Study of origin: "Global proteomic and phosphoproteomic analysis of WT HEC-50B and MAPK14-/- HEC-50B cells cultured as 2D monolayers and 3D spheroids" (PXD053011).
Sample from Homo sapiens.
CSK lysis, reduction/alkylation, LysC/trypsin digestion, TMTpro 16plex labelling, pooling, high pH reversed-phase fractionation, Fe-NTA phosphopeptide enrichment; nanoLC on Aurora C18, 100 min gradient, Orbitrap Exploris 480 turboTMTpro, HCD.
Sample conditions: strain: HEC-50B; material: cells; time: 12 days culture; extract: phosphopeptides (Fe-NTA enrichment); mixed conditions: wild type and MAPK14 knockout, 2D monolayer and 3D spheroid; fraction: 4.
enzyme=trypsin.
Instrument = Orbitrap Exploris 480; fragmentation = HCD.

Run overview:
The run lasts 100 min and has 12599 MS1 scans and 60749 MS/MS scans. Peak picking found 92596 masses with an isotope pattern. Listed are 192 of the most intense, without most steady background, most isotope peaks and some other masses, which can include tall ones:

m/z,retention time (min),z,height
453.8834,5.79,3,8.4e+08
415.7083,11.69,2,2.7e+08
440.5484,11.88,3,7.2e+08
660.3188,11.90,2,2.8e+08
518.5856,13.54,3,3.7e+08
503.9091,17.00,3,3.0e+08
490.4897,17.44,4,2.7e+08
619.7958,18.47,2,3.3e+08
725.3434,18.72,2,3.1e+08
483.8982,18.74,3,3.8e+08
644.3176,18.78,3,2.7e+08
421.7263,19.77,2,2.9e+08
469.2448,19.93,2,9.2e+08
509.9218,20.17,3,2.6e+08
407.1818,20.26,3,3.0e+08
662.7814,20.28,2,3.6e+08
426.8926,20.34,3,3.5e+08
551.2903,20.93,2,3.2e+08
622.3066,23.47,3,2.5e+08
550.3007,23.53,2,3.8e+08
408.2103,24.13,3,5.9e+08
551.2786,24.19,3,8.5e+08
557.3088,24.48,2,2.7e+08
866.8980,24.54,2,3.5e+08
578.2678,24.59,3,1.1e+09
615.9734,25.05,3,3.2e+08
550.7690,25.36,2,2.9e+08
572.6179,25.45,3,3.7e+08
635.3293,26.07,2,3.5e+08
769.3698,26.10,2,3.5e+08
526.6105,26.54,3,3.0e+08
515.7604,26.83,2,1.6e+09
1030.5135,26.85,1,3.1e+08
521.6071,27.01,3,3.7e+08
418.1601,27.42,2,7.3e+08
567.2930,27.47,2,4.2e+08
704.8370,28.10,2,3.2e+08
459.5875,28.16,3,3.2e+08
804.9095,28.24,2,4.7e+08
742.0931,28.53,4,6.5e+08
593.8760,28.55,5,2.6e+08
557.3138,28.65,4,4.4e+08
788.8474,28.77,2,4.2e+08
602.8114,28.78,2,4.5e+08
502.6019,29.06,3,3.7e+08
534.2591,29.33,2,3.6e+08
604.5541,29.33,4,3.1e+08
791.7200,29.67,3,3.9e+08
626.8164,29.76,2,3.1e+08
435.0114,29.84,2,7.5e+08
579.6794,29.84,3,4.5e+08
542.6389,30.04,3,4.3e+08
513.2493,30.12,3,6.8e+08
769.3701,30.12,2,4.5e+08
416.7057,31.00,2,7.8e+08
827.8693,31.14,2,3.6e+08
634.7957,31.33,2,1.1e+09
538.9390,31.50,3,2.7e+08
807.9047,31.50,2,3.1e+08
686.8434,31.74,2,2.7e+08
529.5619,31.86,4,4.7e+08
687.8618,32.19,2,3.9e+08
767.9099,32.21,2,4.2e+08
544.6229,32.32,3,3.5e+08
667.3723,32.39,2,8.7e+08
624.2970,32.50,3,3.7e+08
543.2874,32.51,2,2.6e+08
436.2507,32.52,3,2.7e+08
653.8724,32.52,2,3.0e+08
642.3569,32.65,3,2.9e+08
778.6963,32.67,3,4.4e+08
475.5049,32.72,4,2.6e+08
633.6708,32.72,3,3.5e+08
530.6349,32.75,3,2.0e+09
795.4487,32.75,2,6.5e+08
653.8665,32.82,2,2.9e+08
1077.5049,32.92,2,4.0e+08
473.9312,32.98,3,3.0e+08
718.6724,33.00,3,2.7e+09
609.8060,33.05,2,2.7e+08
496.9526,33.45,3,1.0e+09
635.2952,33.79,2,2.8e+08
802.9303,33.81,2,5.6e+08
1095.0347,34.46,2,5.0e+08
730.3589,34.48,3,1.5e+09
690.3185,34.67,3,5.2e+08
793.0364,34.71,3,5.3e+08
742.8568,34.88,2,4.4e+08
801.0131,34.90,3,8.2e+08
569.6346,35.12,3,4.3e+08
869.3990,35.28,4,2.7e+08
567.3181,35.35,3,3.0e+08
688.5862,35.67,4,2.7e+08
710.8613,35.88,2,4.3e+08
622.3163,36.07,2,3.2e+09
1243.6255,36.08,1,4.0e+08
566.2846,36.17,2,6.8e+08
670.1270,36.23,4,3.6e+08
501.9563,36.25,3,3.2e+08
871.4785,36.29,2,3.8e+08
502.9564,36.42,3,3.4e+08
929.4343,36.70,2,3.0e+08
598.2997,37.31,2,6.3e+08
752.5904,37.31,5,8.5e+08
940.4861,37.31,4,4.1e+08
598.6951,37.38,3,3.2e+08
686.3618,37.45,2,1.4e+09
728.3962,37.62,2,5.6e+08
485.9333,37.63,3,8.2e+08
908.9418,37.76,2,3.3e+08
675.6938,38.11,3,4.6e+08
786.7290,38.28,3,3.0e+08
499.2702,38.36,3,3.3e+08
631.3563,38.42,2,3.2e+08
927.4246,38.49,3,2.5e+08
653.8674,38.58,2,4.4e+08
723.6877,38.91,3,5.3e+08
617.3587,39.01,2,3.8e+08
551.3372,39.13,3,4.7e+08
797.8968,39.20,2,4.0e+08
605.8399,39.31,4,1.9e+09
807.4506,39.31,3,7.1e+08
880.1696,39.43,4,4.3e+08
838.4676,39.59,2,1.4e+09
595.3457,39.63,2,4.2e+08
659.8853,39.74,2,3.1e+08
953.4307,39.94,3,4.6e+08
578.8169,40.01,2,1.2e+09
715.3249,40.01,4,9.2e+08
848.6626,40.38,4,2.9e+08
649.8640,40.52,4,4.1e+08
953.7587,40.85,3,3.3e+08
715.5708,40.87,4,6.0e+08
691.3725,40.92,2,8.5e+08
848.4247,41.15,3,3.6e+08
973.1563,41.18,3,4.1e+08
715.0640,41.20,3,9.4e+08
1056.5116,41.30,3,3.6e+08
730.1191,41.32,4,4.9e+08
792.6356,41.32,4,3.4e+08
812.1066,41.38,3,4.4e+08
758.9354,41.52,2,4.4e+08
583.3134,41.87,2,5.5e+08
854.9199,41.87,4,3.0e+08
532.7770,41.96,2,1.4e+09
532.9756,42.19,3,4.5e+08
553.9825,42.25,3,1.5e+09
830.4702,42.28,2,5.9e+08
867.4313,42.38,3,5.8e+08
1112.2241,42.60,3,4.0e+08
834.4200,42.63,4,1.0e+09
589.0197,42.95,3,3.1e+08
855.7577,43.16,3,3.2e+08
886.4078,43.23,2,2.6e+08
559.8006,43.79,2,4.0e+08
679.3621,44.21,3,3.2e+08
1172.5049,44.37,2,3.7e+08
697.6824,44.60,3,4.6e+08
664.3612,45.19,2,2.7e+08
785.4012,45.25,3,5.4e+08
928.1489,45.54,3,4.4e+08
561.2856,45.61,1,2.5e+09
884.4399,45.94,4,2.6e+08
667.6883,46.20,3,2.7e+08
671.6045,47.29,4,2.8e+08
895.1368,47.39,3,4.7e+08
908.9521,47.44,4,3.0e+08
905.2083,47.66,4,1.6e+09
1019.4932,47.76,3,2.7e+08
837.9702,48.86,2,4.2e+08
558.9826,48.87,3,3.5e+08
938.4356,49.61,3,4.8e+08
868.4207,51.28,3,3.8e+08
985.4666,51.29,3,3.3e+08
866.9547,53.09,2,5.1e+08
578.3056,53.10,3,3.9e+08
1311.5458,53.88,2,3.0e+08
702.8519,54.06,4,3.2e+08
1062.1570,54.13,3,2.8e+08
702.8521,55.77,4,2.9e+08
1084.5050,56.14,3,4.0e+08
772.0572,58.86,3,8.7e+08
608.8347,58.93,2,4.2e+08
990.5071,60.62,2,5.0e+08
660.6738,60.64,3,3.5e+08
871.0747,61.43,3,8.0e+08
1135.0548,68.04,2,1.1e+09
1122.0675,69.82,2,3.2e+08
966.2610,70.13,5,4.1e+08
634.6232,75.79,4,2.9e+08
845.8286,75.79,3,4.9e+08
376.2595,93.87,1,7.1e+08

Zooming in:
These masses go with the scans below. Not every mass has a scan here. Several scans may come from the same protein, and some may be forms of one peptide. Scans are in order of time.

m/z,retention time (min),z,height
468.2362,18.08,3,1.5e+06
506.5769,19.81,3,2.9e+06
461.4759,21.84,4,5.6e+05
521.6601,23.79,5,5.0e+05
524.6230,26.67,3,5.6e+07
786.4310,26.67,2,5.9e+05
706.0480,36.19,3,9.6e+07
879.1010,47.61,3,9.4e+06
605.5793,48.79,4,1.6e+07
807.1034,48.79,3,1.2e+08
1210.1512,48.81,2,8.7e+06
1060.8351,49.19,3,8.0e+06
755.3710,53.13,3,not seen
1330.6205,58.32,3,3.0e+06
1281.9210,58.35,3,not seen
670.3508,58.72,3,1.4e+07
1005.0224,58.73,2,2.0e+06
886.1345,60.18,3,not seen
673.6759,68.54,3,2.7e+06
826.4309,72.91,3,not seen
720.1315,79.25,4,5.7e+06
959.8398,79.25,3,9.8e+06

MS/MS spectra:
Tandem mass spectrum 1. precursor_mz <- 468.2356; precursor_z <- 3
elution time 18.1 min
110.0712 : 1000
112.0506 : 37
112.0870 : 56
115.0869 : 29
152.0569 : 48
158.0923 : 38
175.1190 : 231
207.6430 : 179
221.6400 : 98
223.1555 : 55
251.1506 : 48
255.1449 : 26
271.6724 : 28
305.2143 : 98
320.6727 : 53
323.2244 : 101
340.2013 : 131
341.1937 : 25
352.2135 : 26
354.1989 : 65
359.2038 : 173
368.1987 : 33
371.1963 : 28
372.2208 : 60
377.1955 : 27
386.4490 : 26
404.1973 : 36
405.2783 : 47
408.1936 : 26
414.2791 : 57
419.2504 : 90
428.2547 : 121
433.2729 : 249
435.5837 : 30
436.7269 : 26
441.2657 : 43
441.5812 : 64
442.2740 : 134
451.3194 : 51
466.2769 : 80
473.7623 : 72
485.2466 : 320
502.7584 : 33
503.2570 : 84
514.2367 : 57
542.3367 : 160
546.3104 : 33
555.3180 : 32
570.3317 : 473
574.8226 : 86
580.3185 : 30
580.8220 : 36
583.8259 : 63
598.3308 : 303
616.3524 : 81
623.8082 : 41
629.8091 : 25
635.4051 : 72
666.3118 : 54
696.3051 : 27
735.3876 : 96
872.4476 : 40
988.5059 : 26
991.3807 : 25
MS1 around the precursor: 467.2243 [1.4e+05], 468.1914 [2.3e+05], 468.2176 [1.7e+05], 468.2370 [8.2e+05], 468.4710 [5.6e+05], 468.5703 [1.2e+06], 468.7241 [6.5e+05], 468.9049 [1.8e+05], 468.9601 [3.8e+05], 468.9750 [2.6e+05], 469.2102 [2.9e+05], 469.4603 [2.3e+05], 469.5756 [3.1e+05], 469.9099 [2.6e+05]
Fragment matches: H immonium (110.0712); R-NH3 immonium (112.0870); y1-NH3 (158.0923); y1 (175.1190); internal HL-CO (223.1555); internal HL (251.1506); intact tag (305.2143); y3-H2O (341.1937); b3 2+ (354.1989); y3 (359.2038); y7-H3PO4 2+ (368.1987); a1 (405.2783); b1 (433.2729); y8-H3PO4 2+ (436.7269); b6-H3PO4 2+ (473.7623); y5-H3PO4 (485.2466); b6-NH3 2+ (514.2367); a2 (542.3367); b2 (570.3317); y6-H3PO4 (598.3308); y6 (696.3051); y7-H3PO4 (735.3876); y8-H3PO4 (872.4476)
ID: (tmtpro)-QHHLGS(ph)PSR - very strong
Protein: Bromodomain-containing protein 9 (BRD9, Q9H8M2)

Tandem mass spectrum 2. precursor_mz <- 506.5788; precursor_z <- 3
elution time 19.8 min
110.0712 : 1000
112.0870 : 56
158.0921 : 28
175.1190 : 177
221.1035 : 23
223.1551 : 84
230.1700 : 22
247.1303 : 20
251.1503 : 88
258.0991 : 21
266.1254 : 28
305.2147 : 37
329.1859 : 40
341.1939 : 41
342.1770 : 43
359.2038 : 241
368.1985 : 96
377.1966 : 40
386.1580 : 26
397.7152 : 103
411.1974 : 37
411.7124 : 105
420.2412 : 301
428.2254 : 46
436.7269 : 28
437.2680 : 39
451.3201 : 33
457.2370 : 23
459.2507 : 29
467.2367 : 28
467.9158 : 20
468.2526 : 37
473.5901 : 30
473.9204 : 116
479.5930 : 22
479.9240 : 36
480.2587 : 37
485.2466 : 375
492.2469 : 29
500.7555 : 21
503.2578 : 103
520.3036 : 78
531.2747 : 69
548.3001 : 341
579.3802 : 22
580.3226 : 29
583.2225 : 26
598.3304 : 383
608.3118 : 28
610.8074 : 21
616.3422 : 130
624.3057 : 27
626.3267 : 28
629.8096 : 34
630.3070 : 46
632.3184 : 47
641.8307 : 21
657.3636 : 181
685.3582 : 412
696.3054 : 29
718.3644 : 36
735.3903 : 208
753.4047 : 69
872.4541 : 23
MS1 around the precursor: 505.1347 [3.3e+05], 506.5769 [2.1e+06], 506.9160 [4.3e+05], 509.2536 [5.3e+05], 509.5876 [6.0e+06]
Against scan 1, the neutral mass is about 115.03 Da heavier. Recurring here: that scan's y1, y3 and y6. Moved by the same mass, divided by the ion's charge: that scan's b1 to 548.3001 (b2 here), b2 to 685.3582 (b3 here), b3 2+ to 411.7124 (b4 2+ here).
Fragment matches: H immonium (110.0712); R-NH3 immonium (112.0870); y1-NH3 (158.0921); y1 (175.1190); internal HL-CO (223.1551); internal HL (251.1503); internal QH (266.1254); intact tag (305.2147); y3-H2O (341.1939); y3-NH3 (342.1770); y3 (359.2038); y7-H3PO4 2+ (368.1985); b4 2+ (411.7124); b1 (420.2412); y4-H3PO4 (428.2254); y8-H3PO4 2+ (436.7269); b5-H2O 2+ (459.2507); b5 2+ (468.2526); precursor-H3PO4 3+ (473.9204); y5-H3PO4 (485.2466); y9-H3PO4 2+ (500.7555); a2 (520.3036); b2-NH3 (531.2747); b2 (548.3001); y5 (583.2225); y6-H3PO4 (598.3304); a3 (657.3636); b3 (685.3582); y6 (696.3054); y7-H3PO4 (735.3903); y8-H3PO4 (872.4541)
ID: (tmtpro)-DQHHLGS(ph)PSR - very strong
Protein: Bromodomain-containing protein 9 (BRD9, Q9H8M2)

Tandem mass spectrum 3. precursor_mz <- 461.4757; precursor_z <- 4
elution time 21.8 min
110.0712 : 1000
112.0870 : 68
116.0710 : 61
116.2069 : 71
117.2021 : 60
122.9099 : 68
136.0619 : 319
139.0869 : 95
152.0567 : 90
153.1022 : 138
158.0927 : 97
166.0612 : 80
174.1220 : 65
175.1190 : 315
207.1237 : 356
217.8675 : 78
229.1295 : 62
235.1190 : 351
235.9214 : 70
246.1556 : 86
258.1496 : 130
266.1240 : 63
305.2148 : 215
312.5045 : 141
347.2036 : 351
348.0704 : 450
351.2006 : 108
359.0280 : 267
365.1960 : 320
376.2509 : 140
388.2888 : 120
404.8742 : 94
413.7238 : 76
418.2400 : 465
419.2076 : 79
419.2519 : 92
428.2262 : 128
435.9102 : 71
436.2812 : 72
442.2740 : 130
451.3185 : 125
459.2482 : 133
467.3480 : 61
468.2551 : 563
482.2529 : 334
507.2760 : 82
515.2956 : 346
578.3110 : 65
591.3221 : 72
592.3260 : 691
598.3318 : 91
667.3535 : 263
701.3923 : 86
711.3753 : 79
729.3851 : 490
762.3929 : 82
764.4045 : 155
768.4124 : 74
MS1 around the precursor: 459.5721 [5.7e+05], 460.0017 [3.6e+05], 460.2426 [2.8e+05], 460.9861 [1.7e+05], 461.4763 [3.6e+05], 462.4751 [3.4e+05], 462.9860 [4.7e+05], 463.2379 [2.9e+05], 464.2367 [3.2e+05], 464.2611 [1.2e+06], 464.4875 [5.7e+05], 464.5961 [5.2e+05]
Fragment matches: H immonium (110.0712); R-NH3 immonium (112.0870); y1-NH3 (158.0927); y1 (175.1190); internal HP-CO (207.1237); y2-NH3 (229.1295); internal HP (235.1190); y2 (246.1556); y5 2+ (258.1496); intact tag (305.2148); y3 (347.2036); b4 2+ (365.1960); b1 (376.2509); b5 2+ (413.7238); y4 (418.2400); b6 2+ (482.2529); y5 (515.2956); b3 (592.3260); y6-H3PO4 (598.3318); a4 (701.3923); b4-H2O (711.3753); b4 (729.3851)
ID: (tmtpro)-ATDHPHPST(ph)PATAR - moderate or (tmtpro)-ATDHPHPS(ph)TPATAR - very weak
Protein: Isoform 4 of Citron Rho-interacting kinase (CIT, O14578-4) (or a close relative)

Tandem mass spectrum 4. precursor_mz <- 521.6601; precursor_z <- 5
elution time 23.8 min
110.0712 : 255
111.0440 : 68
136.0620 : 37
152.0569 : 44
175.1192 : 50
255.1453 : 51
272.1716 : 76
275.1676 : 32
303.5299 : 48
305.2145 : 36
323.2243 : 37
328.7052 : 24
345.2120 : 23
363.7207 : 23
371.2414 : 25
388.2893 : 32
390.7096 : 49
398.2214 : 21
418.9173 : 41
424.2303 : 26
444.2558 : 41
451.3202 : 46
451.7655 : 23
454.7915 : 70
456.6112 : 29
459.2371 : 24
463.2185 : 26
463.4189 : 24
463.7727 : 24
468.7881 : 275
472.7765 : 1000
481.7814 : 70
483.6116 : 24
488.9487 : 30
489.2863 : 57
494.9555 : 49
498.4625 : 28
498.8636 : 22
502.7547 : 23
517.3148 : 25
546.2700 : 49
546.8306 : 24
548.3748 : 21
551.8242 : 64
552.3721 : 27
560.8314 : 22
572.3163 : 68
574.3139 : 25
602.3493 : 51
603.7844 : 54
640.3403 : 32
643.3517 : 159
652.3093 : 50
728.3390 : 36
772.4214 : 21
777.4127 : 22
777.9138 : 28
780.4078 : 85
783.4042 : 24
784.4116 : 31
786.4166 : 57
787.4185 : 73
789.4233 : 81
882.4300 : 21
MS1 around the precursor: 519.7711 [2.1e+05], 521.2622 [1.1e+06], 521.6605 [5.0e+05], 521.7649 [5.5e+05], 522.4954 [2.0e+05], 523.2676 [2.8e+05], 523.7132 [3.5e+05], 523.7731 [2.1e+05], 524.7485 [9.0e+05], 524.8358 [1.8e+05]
Fragment matches: H immonium (110.0712); y1 (175.1192); y2-NH3 (255.1453); y2 (272.1716); b4 3+ (275.1676); intact tag (305.2145); b6 3+ (345.2120); b3 2+ (363.7207); y7 2+ (390.7096); y4 (444.2558); y8 2+ (459.2371); b5 2+ (468.7881); y9 2+ (502.7547); b6 2+ (517.3148); y10 2+ (546.2700); b7-H2O 2+ (551.8242); b7 2+ (560.8314); y5 (572.3163); b8-H3PO4 2+ (602.3493); y11 2+ (603.7844); y6 (643.3517); y12 2+ (652.3093); y7 (780.4078)
ID: (tmtpro)-QHRPLPST(ph)PDSSHHAQATPR - moderate or (tmtpro)-QHRPLPS(ph)TPDSSHHAQATPR - very weak
Protein: Rho guanine nucleotide exchange factor 5 (ARHGEF5, Q12774)

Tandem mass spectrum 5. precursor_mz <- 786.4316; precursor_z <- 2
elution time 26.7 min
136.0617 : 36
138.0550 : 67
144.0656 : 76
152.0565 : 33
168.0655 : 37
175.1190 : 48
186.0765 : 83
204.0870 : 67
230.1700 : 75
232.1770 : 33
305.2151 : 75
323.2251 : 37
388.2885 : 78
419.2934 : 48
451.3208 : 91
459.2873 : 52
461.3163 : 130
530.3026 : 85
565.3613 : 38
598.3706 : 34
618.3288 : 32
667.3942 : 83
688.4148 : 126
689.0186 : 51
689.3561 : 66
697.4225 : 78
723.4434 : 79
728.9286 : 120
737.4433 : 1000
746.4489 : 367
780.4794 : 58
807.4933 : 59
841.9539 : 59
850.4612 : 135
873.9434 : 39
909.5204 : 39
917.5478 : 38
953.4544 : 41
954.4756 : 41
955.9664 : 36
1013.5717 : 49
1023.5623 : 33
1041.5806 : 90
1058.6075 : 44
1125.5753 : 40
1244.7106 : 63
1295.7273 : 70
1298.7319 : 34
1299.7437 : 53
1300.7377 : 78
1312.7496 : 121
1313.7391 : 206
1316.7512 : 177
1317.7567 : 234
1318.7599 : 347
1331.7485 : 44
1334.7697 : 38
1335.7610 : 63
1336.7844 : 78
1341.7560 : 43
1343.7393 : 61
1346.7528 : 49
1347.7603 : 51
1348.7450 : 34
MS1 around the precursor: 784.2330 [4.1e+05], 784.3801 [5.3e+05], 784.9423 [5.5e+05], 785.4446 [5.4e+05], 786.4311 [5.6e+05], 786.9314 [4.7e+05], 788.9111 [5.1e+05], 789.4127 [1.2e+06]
Fragment matches: intact tag (305.2151); y1 (451.3208); b1 (461.3163); y2 (565.3613); b2 (598.3706); b3-H3PO4 (667.3942); precursor-H3PO4 2+ (737.4433); b4-H3PO4 (780.4794); y4 (807.4933); b5-H3PO4 (909.5204); y6-H3PO4 (1013.5717); b6-H3PO4 (1023.5623)
ID: (tmtpro)-RHS(ph)LENK(tmtpro) - very strong
Protein: Isoform 4 of Citron Rho-interacting kinase (CIT, O14578-4)

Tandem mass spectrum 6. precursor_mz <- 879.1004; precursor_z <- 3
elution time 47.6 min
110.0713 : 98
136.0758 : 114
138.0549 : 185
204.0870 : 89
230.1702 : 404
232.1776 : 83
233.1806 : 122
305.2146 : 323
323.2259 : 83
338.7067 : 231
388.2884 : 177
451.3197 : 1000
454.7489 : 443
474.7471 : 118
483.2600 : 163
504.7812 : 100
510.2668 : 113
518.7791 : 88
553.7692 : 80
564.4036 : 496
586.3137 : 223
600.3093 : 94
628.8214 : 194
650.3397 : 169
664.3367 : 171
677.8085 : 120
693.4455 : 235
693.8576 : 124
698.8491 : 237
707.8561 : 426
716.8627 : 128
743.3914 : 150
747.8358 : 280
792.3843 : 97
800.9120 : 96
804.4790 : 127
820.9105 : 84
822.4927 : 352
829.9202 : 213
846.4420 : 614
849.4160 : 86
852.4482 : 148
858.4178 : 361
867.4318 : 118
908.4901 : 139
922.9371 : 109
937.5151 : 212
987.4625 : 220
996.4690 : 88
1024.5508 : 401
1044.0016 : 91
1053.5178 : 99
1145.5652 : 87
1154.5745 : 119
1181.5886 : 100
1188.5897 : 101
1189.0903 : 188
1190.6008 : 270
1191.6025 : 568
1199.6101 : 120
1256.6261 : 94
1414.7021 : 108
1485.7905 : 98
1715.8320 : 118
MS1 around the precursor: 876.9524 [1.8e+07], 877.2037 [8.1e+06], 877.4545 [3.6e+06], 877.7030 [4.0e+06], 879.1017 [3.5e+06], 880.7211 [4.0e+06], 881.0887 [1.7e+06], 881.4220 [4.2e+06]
Fragment matches: Y immonium (136.0758); intact tag (305.2146); b3 2+ (338.7067); y1 (451.3197); b5-H3PO4 2+ (454.7489); b6-H3PO4 2+ (483.2600); b7-H3PO4 2+ (518.7791); y2 (564.4036); b8-H3PO4 2+ (600.3093); b9-H3PO4 2+ (628.8214); b10-H3PO4 2+ (664.3367); b9 2+ (677.8085); y3 (693.4455); b11-H3PO4 2+ (707.8561); b11-H2O 2+ (747.8358); b13-H3PO4 2+ (800.9120); y4-H2O (804.4790); y4 (822.4927); precursor-H3PO4 3+ (846.4420); b14-H3PO4 2+ (858.4178); b5-H3PO4 (908.4901); b15-H3PO4 2+ (922.9371); y5 (937.5151); b16-H3PO4 2+ (987.4625); y6 (1024.5508); b17-H3PO4 2+ (1044.0016); b8-H3PO4 (1199.6101); b9-H3PO4 (1256.6261); b11-H3PO4 (1414.7021); b14-H3PO4 (1715.8320)
ID: (tmtpro)-SQRYS(ph)GAYGASVSDEELK(tmtpro) - strong
Protein: MICOS complex subunit MIC19 (CHCHD3, Q9NX63)

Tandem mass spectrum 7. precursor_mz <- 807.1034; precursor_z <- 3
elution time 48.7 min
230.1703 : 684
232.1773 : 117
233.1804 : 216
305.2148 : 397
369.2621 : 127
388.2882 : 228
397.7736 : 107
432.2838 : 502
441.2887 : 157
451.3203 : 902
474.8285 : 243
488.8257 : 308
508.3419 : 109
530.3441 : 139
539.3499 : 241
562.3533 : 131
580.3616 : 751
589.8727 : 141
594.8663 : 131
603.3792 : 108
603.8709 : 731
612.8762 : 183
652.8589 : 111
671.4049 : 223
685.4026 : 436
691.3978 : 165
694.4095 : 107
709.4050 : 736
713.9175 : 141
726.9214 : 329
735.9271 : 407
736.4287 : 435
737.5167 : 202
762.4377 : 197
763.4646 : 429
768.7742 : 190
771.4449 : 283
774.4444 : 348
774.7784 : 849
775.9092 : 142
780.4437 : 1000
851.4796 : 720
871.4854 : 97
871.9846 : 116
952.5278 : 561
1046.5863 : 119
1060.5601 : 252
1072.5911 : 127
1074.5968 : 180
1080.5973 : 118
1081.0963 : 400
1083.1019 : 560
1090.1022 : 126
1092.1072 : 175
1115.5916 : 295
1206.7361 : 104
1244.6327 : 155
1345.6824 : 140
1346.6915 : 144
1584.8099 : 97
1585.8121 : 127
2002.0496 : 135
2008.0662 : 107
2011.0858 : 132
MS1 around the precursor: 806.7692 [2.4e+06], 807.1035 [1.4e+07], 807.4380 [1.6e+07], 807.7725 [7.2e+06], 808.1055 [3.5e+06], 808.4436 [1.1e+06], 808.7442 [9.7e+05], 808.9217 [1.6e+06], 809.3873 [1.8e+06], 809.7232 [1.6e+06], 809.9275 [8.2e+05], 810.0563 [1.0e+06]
Fragment matches: intact tag (305.2148); b1 2+ (369.2621); b2 2+ (397.7736); b3-H3PO4 2+ (432.2838); y1 (451.3203); b4-H3PO4 2+ (488.8257); b5-H3PO4 2+ (539.3499); y2-H2O (562.3533); y2 (580.3616); b6-H3PO4 2+ (603.8709); b6 2+ (652.8589); b7-H3PO4 2+ (685.4026); y3-H2O (691.3978); y3 (709.4050); b8-H3PO4 2+ (735.9271); b8-H3PO4 2+ isotope (736.4287); b1 (737.5167); y4-H2O (762.4377); b9-H3PO4 2+ (771.4449); precursor-H3PO4 3+ (774.4444); precursor-H3PO4 3+ isotope (774.7784); b8-H2O 2+ (775.9092); y4 (780.4437); y5 (851.4796); b11-H3PO4 2+ (871.4854); b11-H3PO4 2+ isotope (871.9846); y6 (952.5278); y7 (1115.5916); b6-H3PO4 (1206.7361); y8 (1244.6327); y9 (1345.6824); y9 isotope (1346.6915); y12-H3PO4 (1584.8099); y12-H3PO4 isotope (1585.8121)
ID: (tmtpro)-K(tmtpro)GS(ph)ITEYTAAEEK(tmtpro) - very strong
Protein: BCL2/adenovirus E1B 19 kDa protein-interacting protein 2 (BNIP2, Q12982)

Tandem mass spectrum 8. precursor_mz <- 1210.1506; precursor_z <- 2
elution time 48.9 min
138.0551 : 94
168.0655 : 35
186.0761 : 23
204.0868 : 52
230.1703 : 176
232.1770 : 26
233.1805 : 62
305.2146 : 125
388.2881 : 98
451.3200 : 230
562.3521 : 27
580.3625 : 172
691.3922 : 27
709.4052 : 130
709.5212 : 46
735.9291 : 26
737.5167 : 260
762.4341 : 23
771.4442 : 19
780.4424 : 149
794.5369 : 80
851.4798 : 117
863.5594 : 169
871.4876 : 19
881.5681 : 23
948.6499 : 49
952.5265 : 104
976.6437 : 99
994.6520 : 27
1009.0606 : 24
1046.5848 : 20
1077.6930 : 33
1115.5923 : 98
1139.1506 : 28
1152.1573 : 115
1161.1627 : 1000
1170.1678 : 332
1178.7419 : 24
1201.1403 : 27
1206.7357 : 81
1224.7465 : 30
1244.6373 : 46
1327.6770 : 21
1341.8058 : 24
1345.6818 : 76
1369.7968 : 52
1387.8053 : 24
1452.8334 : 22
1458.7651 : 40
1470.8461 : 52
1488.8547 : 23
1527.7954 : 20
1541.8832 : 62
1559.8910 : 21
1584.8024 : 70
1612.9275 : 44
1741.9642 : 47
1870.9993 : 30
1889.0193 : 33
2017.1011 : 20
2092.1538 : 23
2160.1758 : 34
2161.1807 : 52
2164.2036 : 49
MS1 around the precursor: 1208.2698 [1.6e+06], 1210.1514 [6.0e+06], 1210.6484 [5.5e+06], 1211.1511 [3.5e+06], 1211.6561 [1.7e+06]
The same neutral mass as scan 7, at another charge and at about the same time. Recurring here: that scan's y2, y3, y4, y5, y6, y7, y8 and y9.
Fragment matches: intact tag (305.2146); y1 (451.3200); y2-H2O (562.3521); y2 (580.3625); y3-H2O (691.3922); y3 (709.4052); a1 (709.5212); b8-H3PO4 2+ (735.9291); b1 (737.5167); y4-H2O (762.4341); b9-H3PO4 2+ (771.4442); y4 (780.4424); b2 (794.5369); y5 (851.4798); b3-H3PO4 (863.5594); b11-H3PO4 2+ (871.4876); y6 (952.5265); b4-H3PO4 (976.6437); b5-H3PO4 (1077.6930); y7 (1115.5923); precursor-H3PO4 2+ (1161.1627); precursor-H2O 2+ (1201.1403); b6-H3PO4 (1206.7357); y8 (1244.6373); y9-H2O (1327.6770); y9 (1345.6818); b7-H3PO4 (1369.7968); y10 (1458.7651); b8-H3PO4 (1470.8461); y11-H3PO4 (1527.7954); b9-H3PO4 (1541.8832); y12-H3PO4 (1584.8024); b10-H3PO4 (1612.9275); b11-H3PO4 (1741.9642); b12-H3PO4 (1870.9993)
ID: (tmtpro)-K(tmtpro)GS(ph)ITEYTAAEEK(tmtpro) - moderate or (tmtpro)-K(tmtpro)GSIT(ph)EYTAAEEK(tmtpro) - very weak
Protein: BCL2/adenovirus E1B 19 kDa protein-interacting protein 2 (BNIP2, Q12982)

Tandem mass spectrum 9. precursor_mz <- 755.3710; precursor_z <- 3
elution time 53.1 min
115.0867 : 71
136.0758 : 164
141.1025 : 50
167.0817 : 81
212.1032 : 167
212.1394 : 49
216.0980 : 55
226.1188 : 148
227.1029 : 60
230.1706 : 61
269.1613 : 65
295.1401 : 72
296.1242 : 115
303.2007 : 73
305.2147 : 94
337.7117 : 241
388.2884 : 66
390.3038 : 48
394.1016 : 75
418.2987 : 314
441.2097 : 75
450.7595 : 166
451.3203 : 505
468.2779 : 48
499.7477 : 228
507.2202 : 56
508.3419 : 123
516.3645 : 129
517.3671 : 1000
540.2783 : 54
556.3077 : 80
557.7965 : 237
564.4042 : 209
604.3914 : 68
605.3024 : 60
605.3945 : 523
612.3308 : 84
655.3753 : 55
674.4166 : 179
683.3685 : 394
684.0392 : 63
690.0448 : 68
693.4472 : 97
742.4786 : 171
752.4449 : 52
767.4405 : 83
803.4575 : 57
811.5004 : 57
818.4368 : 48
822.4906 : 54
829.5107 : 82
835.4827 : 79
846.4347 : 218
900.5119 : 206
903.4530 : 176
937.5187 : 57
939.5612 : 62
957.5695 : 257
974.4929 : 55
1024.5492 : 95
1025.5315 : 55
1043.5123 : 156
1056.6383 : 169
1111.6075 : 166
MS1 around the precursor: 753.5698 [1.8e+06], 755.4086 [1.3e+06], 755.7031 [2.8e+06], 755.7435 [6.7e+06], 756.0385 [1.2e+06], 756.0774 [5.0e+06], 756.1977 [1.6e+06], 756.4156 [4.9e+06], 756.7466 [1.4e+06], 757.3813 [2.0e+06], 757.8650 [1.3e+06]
Against scan 6, the neutral mass is about 371.19 Da lighter. The peaks in common include scan 6's y1, y2, y3, y4, y5 and y6.
Fragment matches: Y immonium (136.0758); internal SGA (216.0980); intact tag (305.2147); y1 (451.3203); b1 (468.2779); y2 (564.4042); b3 (612.3308); a4 (655.3753); b4 (683.3685); y3 (693.4472); a5 (818.4368); y4 (822.4906); b5 (846.4347); b6 (903.4530); y5 (937.5187); b7 (974.4929); y6 (1024.5492); b8-H3PO4 (1043.5123)
ID: (tmtpro)-YSGAYGAS(ph)VSDEELK(tmtpro) - strong
Protein: MICOS complex subunit MIC19 (CHCHD3, Q9NX63)

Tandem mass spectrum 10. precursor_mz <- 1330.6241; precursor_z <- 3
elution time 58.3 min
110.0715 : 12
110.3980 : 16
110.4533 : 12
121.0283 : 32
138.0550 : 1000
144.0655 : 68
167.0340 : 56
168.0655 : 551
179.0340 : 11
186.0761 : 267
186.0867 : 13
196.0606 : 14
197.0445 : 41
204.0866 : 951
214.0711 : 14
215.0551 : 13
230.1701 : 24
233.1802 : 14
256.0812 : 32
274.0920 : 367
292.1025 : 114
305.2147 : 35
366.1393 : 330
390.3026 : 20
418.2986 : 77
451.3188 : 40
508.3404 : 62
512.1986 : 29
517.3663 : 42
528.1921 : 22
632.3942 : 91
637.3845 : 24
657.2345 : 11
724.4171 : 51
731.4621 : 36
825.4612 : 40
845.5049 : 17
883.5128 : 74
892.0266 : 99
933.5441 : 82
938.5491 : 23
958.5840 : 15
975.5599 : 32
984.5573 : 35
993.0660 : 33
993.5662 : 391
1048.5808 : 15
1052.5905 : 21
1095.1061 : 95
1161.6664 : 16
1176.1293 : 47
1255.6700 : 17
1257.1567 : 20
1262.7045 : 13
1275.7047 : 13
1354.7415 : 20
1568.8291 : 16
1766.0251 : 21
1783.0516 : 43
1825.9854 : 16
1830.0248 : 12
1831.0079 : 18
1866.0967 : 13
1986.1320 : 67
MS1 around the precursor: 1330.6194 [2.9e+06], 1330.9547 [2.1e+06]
Fragment matches: oxonium HexNAc fragment (138.0550); oxonium HexNAc fragment (144.0655); oxonium HexNAc-2H2O (168.0655); oxonium HexNAc-H2O (186.0761); oxonium HexNAc (204.0866); oxonium NeuAc-H2O (274.0920); oxonium NeuAc (292.1025); intact tag (305.2147); oxonium HexHexNAc (366.1393); a1 (390.3026); b1 (418.2986); y1 (451.3188); y2 (508.3404); oxonium HexHexNAcFuc (512.1986); b2 (517.3663); oxonium Hex2HexNAc (528.1921); b3 (632.3942); y3 (637.3845); oxonium HexHexNAcNeuAc (657.2345); y4 (724.4171); b4 (731.4621); y5 (825.4612); b5 (845.5049); Y0 2+ (892.0266); y6 (938.5491); b6 (958.5840); Y1 2+ (993.5662); y7 (1052.5905); Y2 2+ (1095.1061); Y3 2+ (1176.1293); Y4 2+ (1257.1567); b9 (1275.7047); Y0 (1783.0516); Y1 (1986.1320)
ID: (tmtpro)-IVDVNLTSEGK(tmtpro) with an N-glycan of about 2206 Da, composition not settled, taking the precursor as the M+1 isotope peak - strong
Protein: Transmembrane 9 superfamily member 3 (TM9SF3, Q9HD45)

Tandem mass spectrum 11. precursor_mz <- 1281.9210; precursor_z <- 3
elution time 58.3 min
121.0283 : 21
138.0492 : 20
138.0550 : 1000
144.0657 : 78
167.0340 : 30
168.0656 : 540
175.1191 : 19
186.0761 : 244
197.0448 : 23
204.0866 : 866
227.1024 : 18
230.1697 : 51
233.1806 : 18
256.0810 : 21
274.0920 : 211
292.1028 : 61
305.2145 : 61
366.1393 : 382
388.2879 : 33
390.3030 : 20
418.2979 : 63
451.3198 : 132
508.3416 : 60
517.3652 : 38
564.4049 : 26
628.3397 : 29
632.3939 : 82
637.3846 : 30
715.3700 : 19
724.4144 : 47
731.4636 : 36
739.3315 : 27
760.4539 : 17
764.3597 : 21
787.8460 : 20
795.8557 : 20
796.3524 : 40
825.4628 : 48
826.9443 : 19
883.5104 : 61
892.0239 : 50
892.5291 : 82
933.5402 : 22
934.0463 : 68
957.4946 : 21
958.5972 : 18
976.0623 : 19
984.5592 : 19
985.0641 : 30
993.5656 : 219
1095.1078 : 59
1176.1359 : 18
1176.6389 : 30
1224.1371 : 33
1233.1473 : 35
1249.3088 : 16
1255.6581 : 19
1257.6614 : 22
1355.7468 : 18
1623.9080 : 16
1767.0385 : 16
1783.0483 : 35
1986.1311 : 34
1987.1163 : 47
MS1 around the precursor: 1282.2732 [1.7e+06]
Fragment matches: oxonium HexNAc fragment (138.0550); oxonium HexNAc fragment (144.0657); oxonium HexNAc-2H2O (168.0656); oxonium HexNAc-H2O (186.0761); oxonium HexNAc (204.0866); oxonium NeuAc-H2O (274.0920); oxonium NeuAc (292.1028); intact tag (305.2145); oxonium HexHexNAc (366.1393); a1 (390.3030); b1 (418.2979); y1 (451.3198); y2 (508.3416); b2 (517.3652); b3 (632.3939); y3 (637.3846); y4 (724.4144); b4 (731.4636); y5 (825.4628); Y0 2+ (892.0239); Y0 2+ isotope (892.5291); b6 (958.5972); Y1 2+ (993.5656); Y2 2+ (1095.1078); Y3 2+ (1176.1359); Y3 2+ isotope (1176.6389); Y0 (1783.0483); Y1 (1986.1311)
ID: (tmtpro)-IVDVNLTSEGK(tmtpro) plus an N-glycan near 2060 Da; its composition is open, taking the precursor as the M+1 isotope peak - strong
Protein: Transmembrane 9 superfamily member 3 (TM9SF3, Q9HD45)

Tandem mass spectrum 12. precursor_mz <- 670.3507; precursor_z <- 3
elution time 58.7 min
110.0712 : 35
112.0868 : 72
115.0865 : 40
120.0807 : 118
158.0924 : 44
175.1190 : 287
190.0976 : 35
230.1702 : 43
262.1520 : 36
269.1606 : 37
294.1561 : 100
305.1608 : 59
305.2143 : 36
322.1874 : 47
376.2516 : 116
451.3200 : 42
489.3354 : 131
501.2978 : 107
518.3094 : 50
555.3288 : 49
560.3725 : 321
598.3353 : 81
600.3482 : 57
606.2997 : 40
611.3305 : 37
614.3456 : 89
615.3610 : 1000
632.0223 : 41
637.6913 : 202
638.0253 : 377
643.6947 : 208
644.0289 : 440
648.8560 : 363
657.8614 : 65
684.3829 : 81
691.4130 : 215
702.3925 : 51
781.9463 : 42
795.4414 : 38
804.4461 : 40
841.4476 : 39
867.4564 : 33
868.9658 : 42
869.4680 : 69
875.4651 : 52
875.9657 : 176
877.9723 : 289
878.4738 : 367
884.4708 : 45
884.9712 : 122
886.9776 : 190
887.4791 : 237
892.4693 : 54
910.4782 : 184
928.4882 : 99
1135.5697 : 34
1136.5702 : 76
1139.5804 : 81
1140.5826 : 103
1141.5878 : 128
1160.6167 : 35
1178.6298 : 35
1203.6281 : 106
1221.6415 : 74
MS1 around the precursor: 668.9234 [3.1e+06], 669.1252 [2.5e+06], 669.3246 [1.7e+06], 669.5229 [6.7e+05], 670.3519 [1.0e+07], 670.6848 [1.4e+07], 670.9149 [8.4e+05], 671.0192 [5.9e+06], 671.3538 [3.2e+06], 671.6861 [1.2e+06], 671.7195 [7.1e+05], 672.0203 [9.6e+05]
Fragment matches: R-NH3 immonium (112.0868); F immonium (120.0807); y1-NH3 (158.0924); y1 (175.1190); y2-NH3 (305.1608); intact tag (305.2143); y2 (322.1874); b1 (376.2516); b2 (489.3354); b7 2+ (501.2978); y4 (518.3094); b3 (560.3725); y5-NH3 (598.3353); b9 2+ (614.3456); y5 (615.3610); precursor-H3PO4 3+ (637.6913); precursor-H3PO4 3+ isotope (638.0253); b10-H3PO4 2+ (648.8560); y6-H3PO4 (684.3829); b4 (691.4130); b13-H3PO4 2+ (795.4414); y8-H3PO4 (910.4782)
ID: (tmtpro)-ALAMPGRPES(ph)PPVFR - very strong
Protein: KN motif and ankyrin repeat domain-containing protein 2 (KANK2, Q63ZY3)

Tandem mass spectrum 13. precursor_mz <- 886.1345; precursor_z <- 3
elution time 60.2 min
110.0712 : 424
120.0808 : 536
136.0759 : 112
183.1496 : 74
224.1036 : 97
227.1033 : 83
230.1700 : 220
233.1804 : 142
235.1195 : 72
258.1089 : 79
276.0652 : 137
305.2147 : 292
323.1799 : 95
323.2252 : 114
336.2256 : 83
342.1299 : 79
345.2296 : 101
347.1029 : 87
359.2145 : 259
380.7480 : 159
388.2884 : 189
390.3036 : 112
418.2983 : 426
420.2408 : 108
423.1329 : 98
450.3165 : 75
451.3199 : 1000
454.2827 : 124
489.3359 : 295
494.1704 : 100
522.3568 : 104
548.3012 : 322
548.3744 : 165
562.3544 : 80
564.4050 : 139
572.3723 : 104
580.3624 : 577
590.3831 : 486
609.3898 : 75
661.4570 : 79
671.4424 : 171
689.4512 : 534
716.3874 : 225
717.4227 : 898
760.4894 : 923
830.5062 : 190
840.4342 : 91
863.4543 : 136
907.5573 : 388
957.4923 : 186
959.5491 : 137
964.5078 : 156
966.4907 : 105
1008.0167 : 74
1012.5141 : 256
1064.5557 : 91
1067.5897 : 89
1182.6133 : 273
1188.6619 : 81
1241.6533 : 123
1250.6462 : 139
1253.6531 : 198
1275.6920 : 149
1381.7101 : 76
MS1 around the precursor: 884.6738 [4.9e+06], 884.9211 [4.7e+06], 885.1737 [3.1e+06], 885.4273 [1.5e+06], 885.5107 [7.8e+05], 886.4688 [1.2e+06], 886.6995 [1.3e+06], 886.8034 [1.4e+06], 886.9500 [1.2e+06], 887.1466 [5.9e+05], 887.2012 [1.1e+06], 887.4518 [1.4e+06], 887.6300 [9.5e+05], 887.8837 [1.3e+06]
Fragment matches: H immonium (110.0712); F immonium (120.0808); internal QE (258.1089); internal C(cam)D (276.0652); intact tag (305.2147); internal C(cam)DA (347.1029); y3 2+ (359.2145); a1 (390.3036); b1 (418.2983); internal FC(cam)D (423.1329); y1 (451.3199); b2 (489.3359); internal AFC(cam)D (494.1704); y2-H2O (562.3544); b3-H2O (572.3723); y2 (580.3624); b3 (590.3831); a4 (661.4570); b4-H2O (671.4424); b4 (689.4512); y3 (717.4227); b5 (760.4894); y4 (830.5062); b6 (907.5573); y5 (959.5491); b7 (1067.5897); b8 (1182.6133); y7 (1188.6619); b9 (1253.6531); y8 (1275.6920); b10 (1381.7101)
ID: (tmtpro)-LATVAFC(cam)DAQSTQEIHEK(tmtpro) - very strong
Protein: C-terminal-binding protein 2 (CTBP2, P56545)

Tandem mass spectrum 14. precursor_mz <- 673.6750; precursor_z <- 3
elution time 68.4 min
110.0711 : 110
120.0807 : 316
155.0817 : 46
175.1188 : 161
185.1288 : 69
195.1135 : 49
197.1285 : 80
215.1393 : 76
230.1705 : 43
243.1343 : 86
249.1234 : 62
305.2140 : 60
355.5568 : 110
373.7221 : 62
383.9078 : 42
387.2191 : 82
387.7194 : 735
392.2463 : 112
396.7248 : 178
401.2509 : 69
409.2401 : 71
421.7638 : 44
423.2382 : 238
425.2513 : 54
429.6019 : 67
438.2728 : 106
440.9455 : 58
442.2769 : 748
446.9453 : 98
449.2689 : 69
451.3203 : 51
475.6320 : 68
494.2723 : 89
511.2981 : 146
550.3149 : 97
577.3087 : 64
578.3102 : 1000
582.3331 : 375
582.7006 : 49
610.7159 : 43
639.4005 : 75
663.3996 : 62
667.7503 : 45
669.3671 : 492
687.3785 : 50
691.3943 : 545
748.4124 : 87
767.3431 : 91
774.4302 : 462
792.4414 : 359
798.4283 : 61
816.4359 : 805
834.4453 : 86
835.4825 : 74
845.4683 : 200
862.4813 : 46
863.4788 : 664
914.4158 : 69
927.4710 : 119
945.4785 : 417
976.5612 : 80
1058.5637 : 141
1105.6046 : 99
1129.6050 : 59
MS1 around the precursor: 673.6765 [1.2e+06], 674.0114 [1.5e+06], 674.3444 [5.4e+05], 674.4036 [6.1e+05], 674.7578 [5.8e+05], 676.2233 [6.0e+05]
Fragment matches: F immonium (120.0807); internal PG (155.0817); y1 (175.1188); internal AL (185.1288); internal LT-H2O (197.1285); internal LT (215.1393); internal EL (243.1343); intact tag (305.2140); b1 (392.2463); y4-NH3 (425.2513); y4 (442.2769); b2 (449.2689); y5-H3PO4 (511.2981); a3 (550.3149); b3 (578.3102); y6-H3PO4 (582.3331); a4 (663.3996); y7-H3PO4 (669.3671); b4 (691.3943); y7 (767.3431); b5-H2O (774.4302); b5 (792.4414); y8-H3PO4 (816.4359); a6 (835.4825); b6-H2O (845.4683); b6 (863.4788); y8 (914.4158); y9-H3PO4 (945.4785); b7 (976.5612); y10-H3PO4 (1058.5637); b8 (1105.6046); y11-H3PO4 (1129.6050)
ID: (tmtpro)-SGELTALEFSAS(ph)PGLR - very strong
Protein: Rho guanine nucleotide exchange factor 5 (ARHGEF5, Q12774)

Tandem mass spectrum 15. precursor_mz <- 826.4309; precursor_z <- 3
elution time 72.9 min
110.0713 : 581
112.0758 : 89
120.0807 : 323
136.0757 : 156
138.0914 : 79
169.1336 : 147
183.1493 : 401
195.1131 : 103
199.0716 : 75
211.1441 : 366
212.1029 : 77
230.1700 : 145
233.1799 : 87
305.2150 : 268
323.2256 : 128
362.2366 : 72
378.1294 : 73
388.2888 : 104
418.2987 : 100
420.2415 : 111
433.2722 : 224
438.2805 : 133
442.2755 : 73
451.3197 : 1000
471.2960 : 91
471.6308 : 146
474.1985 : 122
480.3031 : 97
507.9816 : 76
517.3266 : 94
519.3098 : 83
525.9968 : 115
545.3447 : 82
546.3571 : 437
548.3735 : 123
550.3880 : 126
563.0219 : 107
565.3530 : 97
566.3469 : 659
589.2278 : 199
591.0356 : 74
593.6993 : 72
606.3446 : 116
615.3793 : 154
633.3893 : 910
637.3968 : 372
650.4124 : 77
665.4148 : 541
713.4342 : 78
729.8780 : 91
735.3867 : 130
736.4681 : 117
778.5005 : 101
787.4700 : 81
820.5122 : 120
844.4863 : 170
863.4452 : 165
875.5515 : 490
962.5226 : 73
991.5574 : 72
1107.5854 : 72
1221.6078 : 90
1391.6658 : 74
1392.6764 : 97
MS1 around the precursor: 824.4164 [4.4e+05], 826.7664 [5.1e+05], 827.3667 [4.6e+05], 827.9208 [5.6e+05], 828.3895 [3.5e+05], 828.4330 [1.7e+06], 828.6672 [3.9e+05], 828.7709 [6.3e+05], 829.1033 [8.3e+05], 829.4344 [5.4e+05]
Fragment matches: F immonium (120.0807); internal LP-CO (183.1493); internal LP (211.1441); internal PGG (212.1029); intact tag (305.2150); b1 (362.2366); internal FDD (378.1294); b2 (433.2722); y5 2+ (438.2805); y1 (451.3197); internal PGGFD (474.1985); y7 2+ (545.3447); b3 (546.3571); y2 (566.3469); internal PGGFDD (589.2278); b4-H2O (615.3793); b4 (633.3893); y3 (665.4148); y4 (778.5005); b6 (787.4700); b7 (844.4863); y5 (875.5515); b8 (991.5574); b10 (1221.6078); b12-H3PO4 (1391.6658); b12-H3PO4 isotope (1392.6764)
ID: (tmtpro)-GALSPGGFDDS(ph)TLPLVDK(tmtpro) - moderate or (tmtpro)-GALSPGGFDDST(ph)LPLVDK(tmtpro) - very weak
Protein: Splicing regulator ARVCF (ARVCF, O00192)

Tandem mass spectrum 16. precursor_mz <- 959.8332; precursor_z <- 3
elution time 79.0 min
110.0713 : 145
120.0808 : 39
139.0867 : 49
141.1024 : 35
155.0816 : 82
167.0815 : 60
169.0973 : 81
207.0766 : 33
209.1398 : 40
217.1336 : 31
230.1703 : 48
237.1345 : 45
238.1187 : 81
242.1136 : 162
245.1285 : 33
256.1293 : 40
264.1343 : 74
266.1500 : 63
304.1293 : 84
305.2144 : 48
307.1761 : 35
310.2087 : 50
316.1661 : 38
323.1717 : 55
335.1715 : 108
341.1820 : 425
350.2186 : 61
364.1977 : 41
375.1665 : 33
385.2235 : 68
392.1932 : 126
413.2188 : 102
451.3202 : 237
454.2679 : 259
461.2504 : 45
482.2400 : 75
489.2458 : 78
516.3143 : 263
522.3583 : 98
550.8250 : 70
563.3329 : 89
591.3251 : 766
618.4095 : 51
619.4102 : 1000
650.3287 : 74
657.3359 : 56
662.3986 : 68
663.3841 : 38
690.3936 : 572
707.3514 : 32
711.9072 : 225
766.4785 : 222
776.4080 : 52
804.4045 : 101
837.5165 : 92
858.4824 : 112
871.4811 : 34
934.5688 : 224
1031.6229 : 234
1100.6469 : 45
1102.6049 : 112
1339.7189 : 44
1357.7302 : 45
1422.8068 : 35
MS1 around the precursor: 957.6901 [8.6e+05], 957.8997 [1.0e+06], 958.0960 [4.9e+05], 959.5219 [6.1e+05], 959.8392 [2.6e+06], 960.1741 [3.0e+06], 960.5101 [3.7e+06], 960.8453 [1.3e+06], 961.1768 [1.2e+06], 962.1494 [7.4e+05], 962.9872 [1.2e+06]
Fragment matches: H immonium (110.0713); F immonium (120.0808); internal PA-CO (141.1024); internal PG (155.0816); internal PA (169.0973); internal HV-CO (209.1398); internal PF-CO (217.1336); internal HV (237.1345); internal PGT-H2O (238.1187); b2 (242.1136); internal PF (245.1285); internal PGT (256.1293); internal PAP (266.1500); intact tag (305.2144); y3 2+ (310.2087); internal APF (316.1661); b3-H2O (323.1717); b3 (341.1820); internal VLH (350.2186); b7-H2O 2+ (385.2235); internal PAPF (413.2188); y1 (451.3202); b4 (454.2679); y7 2+ (516.3143); y2 (522.3583); y8-H3PO4 2+ (550.8250); a5 (563.3329); b5 (591.3251); y3 (619.4102); a6 (662.3986); y11-H3PO4 2+ (663.3841); b6 (690.3936); y12-H3PO4 2+ (711.9072); y4 (766.4785); y5 (837.5165); b8 (858.4824); y6 (934.5688); y7 (1031.6229); y8-H3PO4 (1100.6469); b10 (1102.6049); b13-H2O (1339.7189); b13 (1357.7302); y12-H3PO4 (1422.8068)
ID: (ac)-AQVLHVPAPFPGTPGPAS(ph)PPAFPAK(tmtpro) - strong
Protein: KN motif and ankyrin repeat domain-containing protein 2 (KANK2, Q63ZY3)

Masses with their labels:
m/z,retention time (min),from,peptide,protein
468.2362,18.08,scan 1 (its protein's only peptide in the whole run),(tmtpro)-QHHLGS(ph)PSR,BRD9 (rests on one peptide)
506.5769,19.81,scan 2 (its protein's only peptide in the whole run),(tmtpro)-DQHHLGS(ph)PSR,BRD9 (rests on one peptide)
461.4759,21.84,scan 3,(tmtpro)-ATDHPHPST(ph)PATAR (site uncertain),CIT (or a close relative)
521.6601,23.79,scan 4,(tmtpro)-QHRPLPST(ph)PDSSHHAQATPR (site uncertain),ARHGEF5
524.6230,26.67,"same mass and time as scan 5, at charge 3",(tmtpro)-RHS(ph)LENK(tmtpro),CIT
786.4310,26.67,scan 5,(tmtpro)-RHS(ph)LENK(tmtpro),CIT
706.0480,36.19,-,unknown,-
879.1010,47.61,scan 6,(tmtpro)-SQRYS(ph)GAYGASVSDEELK(tmtpro),CHCHD3
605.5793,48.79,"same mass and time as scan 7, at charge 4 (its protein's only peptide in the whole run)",(tmtpro)-K(tmtpro)GS(ph)ITEYTAAEEK(tmtpro),BNIP2 (rests on one peptide)
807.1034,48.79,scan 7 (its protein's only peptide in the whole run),(tmtpro)-K(tmtpro)GS(ph)ITEYTAAEEK(tmtpro),BNIP2 (rests on one peptide)
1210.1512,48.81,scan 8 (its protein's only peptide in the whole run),(tmtpro)-K(tmtpro)GS(ph)ITEYTAAEEK(tmtpro) (site uncertain),BNIP2 (rests on one peptide)
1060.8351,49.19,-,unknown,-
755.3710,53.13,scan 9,(tmtpro)-YSGAYGAS(ph)VSDEELK(tmtpro),CHCHD3
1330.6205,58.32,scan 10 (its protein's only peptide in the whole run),"(tmtpro)-IVDVNLTSEGK(tmtpro) plus an N-glycan near 2206 Da; its composition is open, taking the precursor as the M+1 isotope peak",TM9SF3 (rests on one peptide)
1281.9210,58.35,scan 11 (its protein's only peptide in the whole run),"(tmtpro)-IVDVNLTSEGK(tmtpro) with an N-glycan of about 2060 Da, composition not settled, taking the precursor as the M+1 isotope peak",TM9SF3 (rests on one peptide)
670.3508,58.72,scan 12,(tmtpro)-ALAMPGRPES(ph)PPVFR,KANK2
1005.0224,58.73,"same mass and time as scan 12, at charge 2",(tmtpro)-ALAMPGRPES(ph)PPVFR,KANK2
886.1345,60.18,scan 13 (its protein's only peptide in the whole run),(tmtpro)-LATVAFC(cam)DAQSTQEIHEK(tmtpro),CTBP2 (rests on one peptide)
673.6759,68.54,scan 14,(tmtpro)-SGELTALEFSAS(ph)PGLR,ARHGEF5
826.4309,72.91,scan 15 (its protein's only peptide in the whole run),(tmtpro)-GALSPGGFDDS(ph)TLPLVDK(tmtpro) (site uncertain),ARVCF (rests on one peptide)
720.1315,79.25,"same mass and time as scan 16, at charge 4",(ac)-AQVLHVPAPFPGTPGPAS(ph)PPAFPAK(tmtpro),KANK2
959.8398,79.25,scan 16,(ac)-AQVLHVPAPFPGTPGPAS(ph)PPAFPAK(tmtpro),KANK2

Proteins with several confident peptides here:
- Scans 1 and 2: 2 peptides of Bromodomain-containing protein 9 (BRD9, Q9H8M2). These scans cover residues 560-569 of its 597 residues.
- Scans 3 and 5: 2 peptides of Isoform 4 of Citron Rho-interacting kinase (CIT, O14578-4). These scans cover residues 697-703 and 1340-1353 of its 2069 residues. 1 of the peptides could also come from a close relative.
- Scans 4 and 14: 2 peptides of Rho guanine nucleotide exchange factor 5 (ARHGEF5, Q12774). These scans cover residues 787-806 and 1394-1409 of its 1597 residues.
- Scans 6 and 9: 2 peptides of MICOS complex subunit MIC19 (CHCHD3, Q9NX63). These scans cover residues 46-63 of its 227 residues.
- Scans 12 and 16: 2 peptides of KN motif and ankyrin repeat domain-containing protein 2 (KANK2, Q63ZY3). These scans cover residues 2-26 and 366-380 of its 851 residues.